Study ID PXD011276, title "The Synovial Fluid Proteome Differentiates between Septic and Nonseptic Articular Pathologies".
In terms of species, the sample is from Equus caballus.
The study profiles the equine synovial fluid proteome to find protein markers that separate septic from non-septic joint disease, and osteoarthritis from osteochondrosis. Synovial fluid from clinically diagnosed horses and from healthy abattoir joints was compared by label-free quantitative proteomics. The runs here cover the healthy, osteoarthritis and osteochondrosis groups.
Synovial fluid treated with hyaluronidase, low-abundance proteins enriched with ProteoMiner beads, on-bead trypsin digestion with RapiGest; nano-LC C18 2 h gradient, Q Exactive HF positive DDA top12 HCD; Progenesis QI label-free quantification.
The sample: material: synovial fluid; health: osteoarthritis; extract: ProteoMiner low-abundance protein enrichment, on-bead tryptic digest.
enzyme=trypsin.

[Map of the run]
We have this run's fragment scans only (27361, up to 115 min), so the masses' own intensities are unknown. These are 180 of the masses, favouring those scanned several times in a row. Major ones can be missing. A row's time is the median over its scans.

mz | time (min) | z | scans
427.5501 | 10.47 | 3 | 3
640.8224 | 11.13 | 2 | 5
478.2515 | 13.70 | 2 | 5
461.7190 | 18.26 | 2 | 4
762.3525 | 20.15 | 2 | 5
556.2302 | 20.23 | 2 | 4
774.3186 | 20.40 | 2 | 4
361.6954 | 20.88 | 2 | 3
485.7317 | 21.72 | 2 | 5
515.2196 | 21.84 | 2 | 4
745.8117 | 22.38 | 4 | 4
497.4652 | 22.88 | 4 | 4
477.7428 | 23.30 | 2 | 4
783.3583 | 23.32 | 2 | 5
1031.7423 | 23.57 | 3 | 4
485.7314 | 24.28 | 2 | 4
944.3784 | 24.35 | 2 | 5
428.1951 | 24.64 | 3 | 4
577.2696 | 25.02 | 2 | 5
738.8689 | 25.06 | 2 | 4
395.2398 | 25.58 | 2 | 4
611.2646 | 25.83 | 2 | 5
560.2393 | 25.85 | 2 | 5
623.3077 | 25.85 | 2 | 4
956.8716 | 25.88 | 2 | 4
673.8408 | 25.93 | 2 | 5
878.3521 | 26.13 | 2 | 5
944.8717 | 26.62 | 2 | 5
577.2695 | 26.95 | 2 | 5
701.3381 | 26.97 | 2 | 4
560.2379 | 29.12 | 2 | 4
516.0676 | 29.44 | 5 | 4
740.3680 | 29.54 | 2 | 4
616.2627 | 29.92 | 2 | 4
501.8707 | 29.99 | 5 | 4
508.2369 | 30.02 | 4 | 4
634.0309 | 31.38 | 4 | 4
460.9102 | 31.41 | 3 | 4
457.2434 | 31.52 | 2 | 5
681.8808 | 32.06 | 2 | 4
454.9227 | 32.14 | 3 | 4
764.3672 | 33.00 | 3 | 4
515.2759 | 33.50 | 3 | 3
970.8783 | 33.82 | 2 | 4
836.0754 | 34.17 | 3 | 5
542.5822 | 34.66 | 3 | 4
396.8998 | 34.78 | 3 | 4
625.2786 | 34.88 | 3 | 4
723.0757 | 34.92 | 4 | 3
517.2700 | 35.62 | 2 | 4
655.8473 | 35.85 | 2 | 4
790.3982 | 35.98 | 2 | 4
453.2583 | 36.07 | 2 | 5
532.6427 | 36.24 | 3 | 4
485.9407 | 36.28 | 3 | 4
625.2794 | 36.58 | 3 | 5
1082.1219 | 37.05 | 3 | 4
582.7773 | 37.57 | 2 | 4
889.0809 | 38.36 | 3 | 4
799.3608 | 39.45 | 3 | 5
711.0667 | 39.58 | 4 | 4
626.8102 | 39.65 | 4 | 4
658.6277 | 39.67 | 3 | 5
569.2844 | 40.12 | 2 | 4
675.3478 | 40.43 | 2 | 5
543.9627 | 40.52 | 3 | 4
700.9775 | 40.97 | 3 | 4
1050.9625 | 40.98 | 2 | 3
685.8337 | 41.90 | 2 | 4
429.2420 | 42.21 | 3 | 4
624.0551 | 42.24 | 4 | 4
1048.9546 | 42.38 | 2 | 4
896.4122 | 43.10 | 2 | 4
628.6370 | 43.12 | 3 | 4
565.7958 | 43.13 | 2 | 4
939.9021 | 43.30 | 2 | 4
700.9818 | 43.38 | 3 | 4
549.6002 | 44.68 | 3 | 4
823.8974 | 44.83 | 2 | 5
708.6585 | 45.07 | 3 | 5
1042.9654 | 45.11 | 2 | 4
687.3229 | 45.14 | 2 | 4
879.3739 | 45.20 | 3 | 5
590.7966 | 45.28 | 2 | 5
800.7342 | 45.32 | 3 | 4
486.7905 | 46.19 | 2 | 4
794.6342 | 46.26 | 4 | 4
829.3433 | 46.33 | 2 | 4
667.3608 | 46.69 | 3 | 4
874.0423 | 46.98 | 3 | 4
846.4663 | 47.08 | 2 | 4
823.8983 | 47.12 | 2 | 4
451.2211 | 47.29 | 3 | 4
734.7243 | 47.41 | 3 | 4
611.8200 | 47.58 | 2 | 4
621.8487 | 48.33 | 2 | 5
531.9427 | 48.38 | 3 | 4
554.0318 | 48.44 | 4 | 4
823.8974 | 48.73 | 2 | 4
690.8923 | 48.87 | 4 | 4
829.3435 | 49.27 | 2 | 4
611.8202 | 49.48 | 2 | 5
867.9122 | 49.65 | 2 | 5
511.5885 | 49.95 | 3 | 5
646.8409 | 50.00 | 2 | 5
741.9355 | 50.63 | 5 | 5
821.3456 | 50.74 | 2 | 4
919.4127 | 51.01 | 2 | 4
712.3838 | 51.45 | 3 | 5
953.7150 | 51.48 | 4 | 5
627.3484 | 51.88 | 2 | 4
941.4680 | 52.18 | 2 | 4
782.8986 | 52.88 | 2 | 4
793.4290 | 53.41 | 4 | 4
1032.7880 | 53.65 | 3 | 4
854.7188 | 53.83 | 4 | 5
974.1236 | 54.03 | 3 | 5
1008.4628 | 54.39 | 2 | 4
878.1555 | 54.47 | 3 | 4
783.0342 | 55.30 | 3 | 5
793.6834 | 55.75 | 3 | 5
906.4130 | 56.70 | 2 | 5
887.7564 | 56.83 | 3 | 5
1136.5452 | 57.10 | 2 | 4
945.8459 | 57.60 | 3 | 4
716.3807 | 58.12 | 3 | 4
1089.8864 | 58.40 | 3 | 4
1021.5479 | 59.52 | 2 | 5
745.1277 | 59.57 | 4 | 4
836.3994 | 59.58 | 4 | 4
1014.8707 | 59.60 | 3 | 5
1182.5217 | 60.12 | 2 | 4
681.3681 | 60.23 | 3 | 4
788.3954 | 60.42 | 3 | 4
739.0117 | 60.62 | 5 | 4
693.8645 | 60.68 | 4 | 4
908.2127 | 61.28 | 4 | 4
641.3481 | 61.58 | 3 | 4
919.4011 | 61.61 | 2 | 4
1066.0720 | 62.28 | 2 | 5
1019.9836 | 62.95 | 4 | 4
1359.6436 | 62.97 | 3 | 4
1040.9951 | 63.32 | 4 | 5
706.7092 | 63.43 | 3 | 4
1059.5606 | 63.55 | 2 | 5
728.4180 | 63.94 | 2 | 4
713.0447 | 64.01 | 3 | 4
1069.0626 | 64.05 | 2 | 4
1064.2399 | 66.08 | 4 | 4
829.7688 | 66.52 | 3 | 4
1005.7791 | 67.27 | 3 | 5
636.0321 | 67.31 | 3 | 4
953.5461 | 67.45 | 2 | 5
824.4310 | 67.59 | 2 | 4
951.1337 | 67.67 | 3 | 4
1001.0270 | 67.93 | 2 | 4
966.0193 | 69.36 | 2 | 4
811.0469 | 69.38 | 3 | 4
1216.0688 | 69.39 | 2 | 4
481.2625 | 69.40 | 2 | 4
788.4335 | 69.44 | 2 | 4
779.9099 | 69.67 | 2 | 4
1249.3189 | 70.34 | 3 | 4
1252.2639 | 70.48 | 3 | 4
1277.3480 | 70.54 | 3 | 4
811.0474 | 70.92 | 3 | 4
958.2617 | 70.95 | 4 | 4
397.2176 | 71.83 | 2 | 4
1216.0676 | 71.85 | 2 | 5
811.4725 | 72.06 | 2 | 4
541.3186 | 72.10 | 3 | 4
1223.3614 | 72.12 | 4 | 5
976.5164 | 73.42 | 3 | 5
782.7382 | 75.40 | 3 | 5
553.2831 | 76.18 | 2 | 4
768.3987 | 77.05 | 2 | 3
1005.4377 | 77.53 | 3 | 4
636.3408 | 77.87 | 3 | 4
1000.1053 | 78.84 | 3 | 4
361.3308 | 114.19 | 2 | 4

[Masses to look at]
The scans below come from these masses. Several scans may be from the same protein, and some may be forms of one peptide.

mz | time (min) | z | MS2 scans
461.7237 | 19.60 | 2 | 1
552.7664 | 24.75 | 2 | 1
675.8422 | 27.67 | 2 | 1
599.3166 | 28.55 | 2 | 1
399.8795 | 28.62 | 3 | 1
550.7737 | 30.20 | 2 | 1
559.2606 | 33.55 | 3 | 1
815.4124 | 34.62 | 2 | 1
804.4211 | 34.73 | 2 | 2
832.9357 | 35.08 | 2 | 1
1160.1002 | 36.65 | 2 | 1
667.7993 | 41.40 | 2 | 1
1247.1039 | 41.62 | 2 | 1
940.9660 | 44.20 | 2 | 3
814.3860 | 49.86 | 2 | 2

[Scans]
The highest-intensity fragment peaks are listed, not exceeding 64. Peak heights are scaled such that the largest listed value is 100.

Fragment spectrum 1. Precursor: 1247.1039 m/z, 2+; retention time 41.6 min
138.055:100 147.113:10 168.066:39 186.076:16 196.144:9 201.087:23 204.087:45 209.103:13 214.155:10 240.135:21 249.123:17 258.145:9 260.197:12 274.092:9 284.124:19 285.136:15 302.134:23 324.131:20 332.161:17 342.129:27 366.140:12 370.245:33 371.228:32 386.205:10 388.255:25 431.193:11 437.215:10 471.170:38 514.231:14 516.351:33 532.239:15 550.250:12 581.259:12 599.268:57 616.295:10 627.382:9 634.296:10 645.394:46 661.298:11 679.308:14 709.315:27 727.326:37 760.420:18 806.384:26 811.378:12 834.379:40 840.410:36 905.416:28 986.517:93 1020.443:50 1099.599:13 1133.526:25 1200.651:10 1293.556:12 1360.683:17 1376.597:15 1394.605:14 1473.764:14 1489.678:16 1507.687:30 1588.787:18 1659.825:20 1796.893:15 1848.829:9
Peak identities:
y1 +K	147.113
y2 +I	260.197
y3 +Q	388.255
y4 +K	516.351
y5 +E	645.394
y6 +D	760.420
y8 +PE	986.517
y9 +L	1099.599
y10 +T	1200.651
y11 +C(+57.02)	1360.683
y12 +I	1473.764
y13 +D	1588.787
y14 +A	1659.825
y15 +H	1796.893
b2 +AE	201.087
b3 +T	302.134
b5 +FT	550.250
b7 +FH	834.379
b8 +A	905.416
b9 +D	1020.443
b10 +I	1133.526
b11 +C(+57.02)	1293.556
b12 +T	1394.605
b13 +L	1507.687
y3-H2O	370.245
y3-NH3	371.228
y5-H2O	627.382
b3-H2O	284.124
b4-H2O	431.193
b5-H2O	532.239
b6-H2O	679.308
b12-H2O	1376.597
b13-H2O	1489.678
a7	806.384
int. HA	209.103
int. EK-H2O	240.135
int. TF	249.123
int. EK	258.145
int. FH	285.136
int. HAD	324.131
int. PED	342.129
int. EKQ	386.205
int. HADI	437.215
int. PEDE	471.170
int. PEDEK	599.268
int. PEDEKQ	727.326
Leading candidate: AETFTFHADIC(+57.02)TLPEDEKQIK
ID confidence: 99%
Runners-up: -
Protein: Albumin (ALB, P35747)

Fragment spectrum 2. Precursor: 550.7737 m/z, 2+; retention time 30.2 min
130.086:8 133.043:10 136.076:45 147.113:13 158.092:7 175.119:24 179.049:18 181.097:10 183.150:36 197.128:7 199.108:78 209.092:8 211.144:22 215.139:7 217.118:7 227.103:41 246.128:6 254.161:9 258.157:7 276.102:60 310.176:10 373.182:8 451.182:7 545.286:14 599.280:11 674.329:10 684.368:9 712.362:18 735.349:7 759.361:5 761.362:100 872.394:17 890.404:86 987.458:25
Peak identities:
y1 +C(+57.02)	179.049
y2 +P	276.102
y4 +RL	545.286
y5 +E	674.329
y6 +S	761.362
y7 +E	890.404
y8 +P	987.458
b2 +LP	211.144
b6	712.362
y7-H2O	872.394
a2	183.150
a6	684.368
int. PE-CO	199.108
int. PE-H2O	209.092
int. PE	227.103
int. SER	373.182
int. PESER	599.280
C(cam) immonium	133.043
Leading candidate: LPESERLPC(+57.02)
ID confidence: 99%
Runners-up: -
Protein: Albumin (ALB, P35747)

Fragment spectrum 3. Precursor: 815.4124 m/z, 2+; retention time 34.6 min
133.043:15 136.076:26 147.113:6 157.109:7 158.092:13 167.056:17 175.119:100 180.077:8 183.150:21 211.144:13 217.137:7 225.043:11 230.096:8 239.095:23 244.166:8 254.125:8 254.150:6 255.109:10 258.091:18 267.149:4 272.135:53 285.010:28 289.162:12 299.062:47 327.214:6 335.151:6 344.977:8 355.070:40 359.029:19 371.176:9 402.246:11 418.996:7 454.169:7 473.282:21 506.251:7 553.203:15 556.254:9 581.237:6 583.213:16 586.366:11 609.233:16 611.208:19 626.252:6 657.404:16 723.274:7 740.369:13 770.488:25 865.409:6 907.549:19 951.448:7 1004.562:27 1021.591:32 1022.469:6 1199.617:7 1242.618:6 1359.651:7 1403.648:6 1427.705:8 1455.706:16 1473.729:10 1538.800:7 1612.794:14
Peak identities:
y1 +R	175.119
y2 +N	289.162
y3 +L	402.246
y4 +A	473.282
y5 +L	586.366
y6 +A	657.404
y7 +L	770.488
y8 +H	907.549
y9 +N	1021.591
b2 +LP	211.144
b3 +C(+57.02)	371.176
b5 +SE(+21.98)	609.233
b6 +N	723.274
b13	1455.706
y1-H2O	157.109
y1-NH3	158.092
y2-NH3	272.135
y9-NH3	1004.562
y11-NH3	1242.618
a2	183.150
a5	581.237
a13	1427.705
int. PC(+57.02)-CO	230.096
int. PC(+57.02)	258.091
C(cam) immonium	133.043
Leading candidate: LPC(+57.02)SENHLALALNR with a sodium ion in place of a proton (+21.982 Da); the site is not settled
ID confidence: 90%
Runners-up: -
Protein: Albumin (ALB, P35747)

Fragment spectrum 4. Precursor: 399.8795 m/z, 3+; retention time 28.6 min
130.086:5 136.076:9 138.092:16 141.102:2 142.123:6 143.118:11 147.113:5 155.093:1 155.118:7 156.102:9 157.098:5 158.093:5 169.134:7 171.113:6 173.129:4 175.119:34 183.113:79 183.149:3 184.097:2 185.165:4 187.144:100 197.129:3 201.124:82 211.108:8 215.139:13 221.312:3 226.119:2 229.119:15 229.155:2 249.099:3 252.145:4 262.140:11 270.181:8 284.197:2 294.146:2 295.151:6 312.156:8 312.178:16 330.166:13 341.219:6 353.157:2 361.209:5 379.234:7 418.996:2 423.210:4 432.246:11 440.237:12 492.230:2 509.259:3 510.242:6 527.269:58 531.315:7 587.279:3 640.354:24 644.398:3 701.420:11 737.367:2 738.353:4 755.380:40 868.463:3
Peak identities:
y1 +R	175.119
y2 +H	312.178
y3 +Q	440.237
y4 +S	527.269
y5 +L	640.354
y6 +D	755.380
y7 +L	868.463
b2 +EV	229.119
b3 +T	330.166
y1-NH3	158.093
y2-NH3	295.151
y3-NH3	423.210
y4-H2O	509.259
y4-NH3	510.242
y6-H2O	737.367
y6-NH3	738.353
b2-H2O	211.108
b3-H2O	312.156
a2	201.124
int. TL-CO	187.144
int. TL-H2O	197.129
int. TL	215.139
int. SQH	353.157
Leading candidate: EVTLDLSQHR
ID confidence: 99%
Runners-up: -
Protein: Sulfhydryl oxidase (QSOX1, A0A9L0S1K0)
Likely interfering peptide: VGLVAVDK, charge 2, m/z 400.75; its peaks: y1 147.113, b2 157.098, y2 262.140, b3 270.181, y3 361.209, y4 432.246, y5 531.315, y6 644.398, y7 701.420

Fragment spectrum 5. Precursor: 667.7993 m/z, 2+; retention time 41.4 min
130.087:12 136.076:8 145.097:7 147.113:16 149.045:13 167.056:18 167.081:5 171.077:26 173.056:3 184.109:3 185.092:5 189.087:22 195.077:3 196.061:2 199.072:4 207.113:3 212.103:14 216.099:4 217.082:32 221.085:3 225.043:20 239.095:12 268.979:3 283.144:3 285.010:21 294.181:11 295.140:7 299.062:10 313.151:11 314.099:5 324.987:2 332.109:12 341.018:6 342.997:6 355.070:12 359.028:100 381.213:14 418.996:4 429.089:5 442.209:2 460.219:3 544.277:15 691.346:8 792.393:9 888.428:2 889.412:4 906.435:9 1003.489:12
Peak identities:
y1 +K	147.113
y2 +F	294.181
y3 +S	381.213
y4 +Y	544.277
y5 +F	691.346
y6 +T	792.393
y7 +N	906.435
y8 +P	1003.489
b2 +TD	217.082
b3 +D	332.109
y1-NH3	130.087
y7-H2O	888.428
y7-NH3	889.412
b2-H2O	199.072
b3-H2O	314.099
a2	189.087
int. PNT-H2O	295.140
int. PNT	313.151
int. PNTF	460.219
Y immonium	136.076
Leading candidate: TDDPNTFYSFK
ID confidence: 99%
Runners-up: -
Protein: Thiol proteinase inhibitor (KNG1, A0A5F5PUE2)

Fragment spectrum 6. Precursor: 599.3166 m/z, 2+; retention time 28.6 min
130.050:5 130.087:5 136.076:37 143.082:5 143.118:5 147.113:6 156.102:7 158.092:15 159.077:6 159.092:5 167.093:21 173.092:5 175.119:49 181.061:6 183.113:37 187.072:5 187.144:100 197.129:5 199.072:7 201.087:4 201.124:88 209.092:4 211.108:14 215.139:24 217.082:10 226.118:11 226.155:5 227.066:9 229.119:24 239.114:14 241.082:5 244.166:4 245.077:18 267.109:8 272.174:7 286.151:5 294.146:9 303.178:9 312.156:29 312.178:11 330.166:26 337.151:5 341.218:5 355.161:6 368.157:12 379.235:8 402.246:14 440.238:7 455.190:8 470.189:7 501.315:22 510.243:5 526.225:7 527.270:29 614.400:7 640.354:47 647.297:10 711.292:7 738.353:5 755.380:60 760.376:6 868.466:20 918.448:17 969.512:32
The same neutral mass as scan 4, in a different charge state and at about the same time. Recurring here: scan 4's b3, y1, y2, y3, y4, y5, y6 and y7.
Peak identities:
y1 +R	175.119
y2 +H	312.178
y3 +Q	440.238
y4 +S	527.270
y5 +L	640.354
y6 +D	755.380
y7 +L	868.466
y8 +T	969.512
b2 +EV	229.119
b3 +T	330.166
y1-NH3	158.092
y4-NH3	510.243
y6-NH3	738.353
b2-H2O	211.108
b3-H2O	312.156
a2	201.124
int. TL-CO	187.144
int. TL-H2O	197.129
int. TL	215.139
Leading candidate: EVTLDLSQHR
ID confidence: 99%
Runners-up: -
Protein: Sulfhydryl oxidase (QSOX1, A0A9L0S1K0)

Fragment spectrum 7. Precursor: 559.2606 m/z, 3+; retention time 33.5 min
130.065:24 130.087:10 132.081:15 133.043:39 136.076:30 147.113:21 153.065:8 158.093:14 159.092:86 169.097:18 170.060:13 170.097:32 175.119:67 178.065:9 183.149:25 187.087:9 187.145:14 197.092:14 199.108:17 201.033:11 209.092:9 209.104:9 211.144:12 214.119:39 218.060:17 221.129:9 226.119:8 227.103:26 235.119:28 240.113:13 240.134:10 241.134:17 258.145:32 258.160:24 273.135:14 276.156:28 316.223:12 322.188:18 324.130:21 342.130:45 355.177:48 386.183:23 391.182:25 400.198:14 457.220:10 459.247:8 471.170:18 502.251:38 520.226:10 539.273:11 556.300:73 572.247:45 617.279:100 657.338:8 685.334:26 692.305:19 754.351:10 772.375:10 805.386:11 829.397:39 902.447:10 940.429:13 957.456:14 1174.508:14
Peak identities:
y1 +K	147.113
y2 +E	276.156
y3 +D	391.182
y4 +E	520.226
y5 +P	617.279
b3 +TFH	386.183
b4 +A	457.220
b5 +D	572.247
b6 +I	685.334
y1-NH3	130.087
y2-H2O	258.145
y3-H2O++	187.087
a2	221.129
a6	657.338
int. HAD	324.130
int. PED	342.130
int. PEDE	471.170
C(cam) immonium	133.043
Leading candidate: TFHADIC(+57.02)TLPEDEK
ID confidence: 99%
Runners-up: -
Protein: Albumin (ALB, P35747)

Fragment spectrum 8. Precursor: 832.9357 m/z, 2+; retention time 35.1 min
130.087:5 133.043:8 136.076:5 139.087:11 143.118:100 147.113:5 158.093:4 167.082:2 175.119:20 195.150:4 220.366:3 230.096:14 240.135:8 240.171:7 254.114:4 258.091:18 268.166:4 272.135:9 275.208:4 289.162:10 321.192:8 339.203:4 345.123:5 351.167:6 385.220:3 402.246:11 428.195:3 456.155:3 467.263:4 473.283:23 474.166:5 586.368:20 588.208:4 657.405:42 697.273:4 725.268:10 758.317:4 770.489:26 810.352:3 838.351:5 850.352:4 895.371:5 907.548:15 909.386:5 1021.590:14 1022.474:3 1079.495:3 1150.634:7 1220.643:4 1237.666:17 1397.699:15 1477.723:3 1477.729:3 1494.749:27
Compared with scan 3, the neutral mass is about 35.05 Da heavier. Recurring here: scan 3's y2, y3, y4, y5, y6, y7, y8 and y9. Moved by the same mass: that scan's b6 to 758.317.
Peak identities:
y1 +R	175.119
y2 +N	289.162
y3 +L	402.246
y4 +A	473.283
y5 +L	586.368
y6 +A	657.405
y7 +L	770.489
y8 +H	907.548
y9 +N	1021.590
y10 +E	1150.634
y11 +S	1237.666
y12 +C(+57.02)	1397.699
y13 +P	1494.749
b2 +(+57.02)-LP	268.166
b3 +C(+57.02)	428.195
b6 +SEN	758.317
b7 +H	895.371
b9 +LA	1079.495
y1-NH3	158.093
y2-NH3	272.135
y3-NH3	385.220
y11-NH3	1220.643
y13-NH3	1477.723
a1	143.118
a2	240.171
int. PC(+57.02)-CO	230.096
int. PC(+57.02)	258.091
int. PC(+57.02)S	345.123
int. PC(+57.02)SE	474.166
int. PC(+57.02)SEN	588.208
int. PC(+57.02)SENH	725.268
C(cam) immonium	133.043
Leading candidate: (+57.02)-LPC(+57.02)SENHLALALNR
ID confidence: 90%
Runners-up: -
Protein: Albumin (ALB, P35747)

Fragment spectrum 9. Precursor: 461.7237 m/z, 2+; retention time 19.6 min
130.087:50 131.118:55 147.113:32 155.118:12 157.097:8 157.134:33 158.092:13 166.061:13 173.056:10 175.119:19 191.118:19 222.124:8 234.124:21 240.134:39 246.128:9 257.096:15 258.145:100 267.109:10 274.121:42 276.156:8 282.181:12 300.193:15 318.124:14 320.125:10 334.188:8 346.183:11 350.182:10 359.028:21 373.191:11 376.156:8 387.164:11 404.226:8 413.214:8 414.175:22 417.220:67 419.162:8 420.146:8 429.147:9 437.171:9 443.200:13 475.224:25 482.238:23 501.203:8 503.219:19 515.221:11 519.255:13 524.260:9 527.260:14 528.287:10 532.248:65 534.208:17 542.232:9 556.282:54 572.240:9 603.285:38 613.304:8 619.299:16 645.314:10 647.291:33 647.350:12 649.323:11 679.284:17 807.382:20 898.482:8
Peak identities: no ion series assigned
Leading candidate: not identified

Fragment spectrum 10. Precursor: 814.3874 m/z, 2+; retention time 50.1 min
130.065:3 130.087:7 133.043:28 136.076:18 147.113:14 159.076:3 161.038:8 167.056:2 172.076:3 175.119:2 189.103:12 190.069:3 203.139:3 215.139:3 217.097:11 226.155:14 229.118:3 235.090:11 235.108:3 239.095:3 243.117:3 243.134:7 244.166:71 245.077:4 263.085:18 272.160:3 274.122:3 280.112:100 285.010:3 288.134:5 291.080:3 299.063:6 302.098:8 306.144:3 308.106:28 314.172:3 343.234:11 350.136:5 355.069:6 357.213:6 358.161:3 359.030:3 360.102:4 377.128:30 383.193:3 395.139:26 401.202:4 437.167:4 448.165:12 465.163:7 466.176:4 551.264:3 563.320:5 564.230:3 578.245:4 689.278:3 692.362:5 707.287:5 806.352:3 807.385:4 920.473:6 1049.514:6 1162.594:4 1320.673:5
Peak identities:
y1 +K	147.113
y2 +P	244.166
y3 +V	343.234
y5 +GY	563.320
y6 +E	692.362
y7 +D	807.385
y8 +L	920.473
y9 +E	1049.514
y10 +L	1162.594
y12 +SA	1320.673
b2 +C(+57.02)F	308.106
b3 +S	395.139
b4 +A	466.176
y1-NH3	130.087
y2-H2O	226.155
b3-H2O	377.128
b4-H2O	448.165
a1	133.043
a2	280.112
int. SA	159.076
int. LE-CO	215.139
int. FS-H2O	217.097
int. LD	229.118
int. FS	235.108
int. LE	243.134
int. DE	245.077
int. SAL	272.160
int. FSA-H2O	288.134
int. DEG	302.098
int. FSA	306.144
int. ALE	314.172
int. EGY	350.136
int. ELD	358.161
int. SALE	401.202
int. DEGY	465.163
Y immonium	136.076
Leading candidate: C(+57.02)FSALELDEGYVPK
ID confidence: 99%
Runners-up: -
Protein: Albumin (ALB, P35747)

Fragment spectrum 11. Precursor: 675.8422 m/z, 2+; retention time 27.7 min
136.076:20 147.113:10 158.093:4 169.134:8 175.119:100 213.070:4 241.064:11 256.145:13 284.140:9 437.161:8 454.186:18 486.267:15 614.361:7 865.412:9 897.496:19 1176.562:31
Peak identities:
y1 +R	175.119
y4 +PVD	486.267
y5 +K	614.361
y7 +PW	897.496
b2 +C(+39.99)P	241.064
b4 +GR	454.186
b7 +PWK	865.412
b10 +PVD	1176.562
y1-NH3	158.093
b4-NH3	437.161
a2	213.070
int. PW-CO	256.145
int. PW	284.140
Leading candidate: C(+39.99)PGRPWKPVDR
ID confidence: 70%
Runners-up: -
Protein: Thiol proteinase inhibitor (KNG1, A0A5F5PUE2), if the peptide is right

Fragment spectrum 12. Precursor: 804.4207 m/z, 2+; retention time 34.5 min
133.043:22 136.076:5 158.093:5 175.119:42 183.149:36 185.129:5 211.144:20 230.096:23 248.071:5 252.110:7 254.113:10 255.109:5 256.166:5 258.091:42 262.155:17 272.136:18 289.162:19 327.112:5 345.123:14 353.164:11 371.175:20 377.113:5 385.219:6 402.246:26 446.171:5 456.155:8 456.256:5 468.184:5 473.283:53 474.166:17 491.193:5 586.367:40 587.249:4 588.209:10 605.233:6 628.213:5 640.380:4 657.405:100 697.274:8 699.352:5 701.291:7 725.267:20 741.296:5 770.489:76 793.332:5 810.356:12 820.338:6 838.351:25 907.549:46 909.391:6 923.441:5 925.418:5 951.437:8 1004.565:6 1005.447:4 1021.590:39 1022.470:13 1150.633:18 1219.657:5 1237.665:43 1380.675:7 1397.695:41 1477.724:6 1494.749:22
Against scan 8, this peptide measures about 57.03 Da lighter. Shared peaks include scan 8's y6, y7, y8, y9, y10, y11, y12 and y13. Moved by the same mass: that scan's b3 to 371.175, b6 to 701.291, b7 to 838.351, b9 to 1022.470.
Peak identities:
y1 +R	175.119
y2 +N	289.162
y3 +L	402.246
y4 +A	473.283
y5 +L	586.367
y6 +A	657.405
y7 +L	770.489
y8 +H	907.549
y9 +N	1021.590
y10 +E	1150.633
y11 +S	1237.665
y12 +C(+57.02)	1397.695
y12++	699.352
y13 +P	1494.749
b2 +LP	211.144
b3 +C(+57.02)	371.175
b5 +SE	587.249
b6 +N	701.291
b7 +H	838.351
b8 +L	951.437
b9 +A	1022.470
y1-NH3	158.093
y2-NH3	272.136
y3-NH3	385.219
y4-NH3	456.256
y6-NH3	640.380
y9-NH3	1004.565
y11-H2O	1219.657
y12-NH3	1380.675
y13-NH3	1477.724
b3-H2O	353.164
b7-H2O	820.338
b9-NH3	1005.447
a2	183.149
a7	810.356
a8	923.441
int. LA	185.129
int. PC(+57.02)-CO	230.096
int. C(+57.02)S	248.071
int. NH	252.110
int. ALA	256.166
int. PC(+57.02)	258.091
int. PC(+57.02)S-H2O	327.112
int. PC(+57.02)S	345.123
int. C(+57.02)SE	377.113
int. SENH	468.184
int. PC(+57.02)SE	474.166
int. PC(+57.02)SEN	588.209
int. PC(+57.02)SENH	725.267
C(cam) immonium	133.043
Leading candidate: LPC(+57.02)SENHLALALNR
ID confidence: 99%
Runners-up: -
Protein: Albumin (ALB, P35747)

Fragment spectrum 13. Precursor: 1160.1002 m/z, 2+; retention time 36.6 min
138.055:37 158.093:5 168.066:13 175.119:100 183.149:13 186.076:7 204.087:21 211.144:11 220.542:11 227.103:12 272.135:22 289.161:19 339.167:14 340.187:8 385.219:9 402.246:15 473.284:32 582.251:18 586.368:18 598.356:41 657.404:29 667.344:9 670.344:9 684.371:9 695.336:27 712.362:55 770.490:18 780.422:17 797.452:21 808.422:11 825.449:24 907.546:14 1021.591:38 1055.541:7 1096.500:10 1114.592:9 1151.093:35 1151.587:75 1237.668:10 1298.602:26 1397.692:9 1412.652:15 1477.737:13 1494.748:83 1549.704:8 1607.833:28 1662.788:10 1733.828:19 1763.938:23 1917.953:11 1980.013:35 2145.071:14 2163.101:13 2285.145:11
Against scan 8, this peptide measures about 654.33 Da heavier. Shared peaks include that scan's y5, y6, y7, y8, y9, y11, y12 and y13. Shifted by that mass: that scan's b6 to 1412.652 (b12 here), b7 to 1549.704 (b13 here), b9 to 1733.828 (b15 here).
Peak identities:
y1 +R	175.119
y2 +N	289.161
y3 +L	402.246
y4 +A	473.284
y5 +L	586.368
y6 +A	657.404
y7 +L	770.490
y8 +H	907.546
y9 +N	1021.591
y11 +SE	1237.668
y12 +C(+57.02)	1397.692
y13 +P	1494.748
y14 +L	1607.833
y15 +R	1763.938
y17 +SE	1980.013
b2 +LP	211.144
b3 +E	340.187
b6 +SER	712.362
b7 +L	825.449
b11	1298.602
b12 +N	1412.652
b13 +H	1549.704
b14 +L	1662.788
b15 +A	1733.828
b17 +LA	1917.953
b19 +LN	2145.071
y1-NH3	158.093
y2-NH3	272.135
y3-NH3	385.219
y13-NH3	1477.737
b6-NH3	695.336
b7-NH3	808.422
a2	183.149
a6	684.371
a7	797.452
precursor-H2O++	1151.093
precursor-NH3++	1151.587
int. PE	227.103
Leading candidate: LPESERLPC(+57.02)SENHLALALNR
ID confidence: 99%
Runners-up: -
Protein: Albumin (ALB, P35747)

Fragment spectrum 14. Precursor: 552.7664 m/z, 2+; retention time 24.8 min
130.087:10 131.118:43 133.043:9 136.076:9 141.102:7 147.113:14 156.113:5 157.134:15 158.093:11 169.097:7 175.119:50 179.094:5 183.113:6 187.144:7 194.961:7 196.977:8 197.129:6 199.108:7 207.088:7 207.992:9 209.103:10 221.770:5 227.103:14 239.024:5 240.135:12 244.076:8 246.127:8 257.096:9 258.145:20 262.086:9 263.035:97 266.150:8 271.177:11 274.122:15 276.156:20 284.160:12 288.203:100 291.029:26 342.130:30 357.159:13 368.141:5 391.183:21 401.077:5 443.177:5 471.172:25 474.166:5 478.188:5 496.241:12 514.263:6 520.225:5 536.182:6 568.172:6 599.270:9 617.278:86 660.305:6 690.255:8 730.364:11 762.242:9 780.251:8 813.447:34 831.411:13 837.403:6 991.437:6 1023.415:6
Against scan 7, the neutral mass is about 571.24 Da lighter. Recurring here: that scan's y1, y2, y3, y4 and y5.
Peak identities:
y1 +K	147.113
y2 +E	276.156
y3 +D	391.183
y4 +E	520.225
y5 +P	617.278
y6 +L	730.364
y7 +T	831.411
y8 +C(+57.02)	991.437
b2 +IC(+57.02)	274.122
y1-NH3	130.087
y2-H2O	258.145
y5-H2O	599.270
b3-H2O	357.159
a2	246.127
int. PED	342.130
int. PEDE	471.172
C(cam) immonium	133.043
Leading candidate: IC(+57.02)TLPEDEK
ID confidence: 99%
Runners-up: -
Protein: Albumin (ALB, P35747)

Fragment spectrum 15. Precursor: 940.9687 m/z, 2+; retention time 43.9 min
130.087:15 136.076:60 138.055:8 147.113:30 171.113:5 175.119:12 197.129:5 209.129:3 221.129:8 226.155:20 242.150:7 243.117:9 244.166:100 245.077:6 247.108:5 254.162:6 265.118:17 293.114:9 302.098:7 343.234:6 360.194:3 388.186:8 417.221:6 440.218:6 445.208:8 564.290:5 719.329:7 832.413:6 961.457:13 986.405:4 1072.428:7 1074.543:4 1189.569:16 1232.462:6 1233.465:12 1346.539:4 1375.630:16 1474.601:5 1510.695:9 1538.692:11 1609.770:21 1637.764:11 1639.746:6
Compared with scan 10, the neutral mass is about 253.16 Da heavier. Recurring here: that scan's y1, y2 and y3. Shifted by that mass: scan 10's b4 to 719.329 (b6 here).
Peak identities:
y1 +K	147.113
y2 +P	244.166
y3 +V	343.234
b2 +RP	254.162
b6	719.329
b7 +L	832.413
b8 +E	961.457
b9 +L	1074.543
b10 +D	1189.569
b12 +EG	1375.630
b13 +Y	1538.692
b14 +V	1637.764
y1-NH3	130.087
y2-H2O	226.155
y14-H2O	1609.770
a13	1510.695
int. VP	197.129
int. DE	245.077
int. DEG	302.098
int. YVP	360.194
Y immonium	136.076
Leading candidate: RPC(+57.02)FSALELDEGYVPK
ID confidence: 99%
Runners-up: -
Protein: Albumin (ALB, P35747)
Likely interfering peptide: EYLGAIC(+57.02)SC(+57.02)TC(+57.02)FGGQR, charge 2, m/z 939.90; its peaks: y1 175.119, b2 293.114, y4 417.221, y5 564.290, y9 1072.428, y10 1232.462

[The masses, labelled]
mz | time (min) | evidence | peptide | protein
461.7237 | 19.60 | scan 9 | not assigned | -
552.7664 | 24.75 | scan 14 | IC(+57.02)TLPEDEK | ALB
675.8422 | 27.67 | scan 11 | C(+39.99)PGRPWKPVDR (uncertain) | KNG1, if the peptide is right
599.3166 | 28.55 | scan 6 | EVTLDLSQHR | QSOX1
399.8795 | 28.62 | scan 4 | EVTLDLSQHR | QSOX1
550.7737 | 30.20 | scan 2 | LPESERLPC(+57.02) | ALB
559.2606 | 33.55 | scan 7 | TFHADIC(+57.02)TLPEDEK | ALB
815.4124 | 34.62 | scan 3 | LPC(+57.02)SENHLALALNR and a sodium ion in place of a proton (+21.982 Da), position not fixed by the fragments | ALB
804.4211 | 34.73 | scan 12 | LPC(+57.02)SENHLALALNR | ALB
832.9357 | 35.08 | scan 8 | (+57.02)-LPC(+57.02)SENHLALALNR | ALB
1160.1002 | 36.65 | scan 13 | LPESERLPC(+57.02)SENHLALALNR | ALB
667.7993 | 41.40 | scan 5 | TDDPNTFYSFK | KNG1
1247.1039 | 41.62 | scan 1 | AETFTFHADIC(+57.02)TLPEDEKQIK | ALB
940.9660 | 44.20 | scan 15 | RPC(+57.02)FSALELDEGYVPK | ALB
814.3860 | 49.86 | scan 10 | C(+57.02)FSALELDEGYVPK | ALB

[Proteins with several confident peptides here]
- Scans 1, 2, 3, 7, 8, 10, 12, 13, 14 and 15: 8 peptides of Albumin (ALB, P35747). These scans cover residues 463-482, 508-523 and 527-547 of its 607 residues.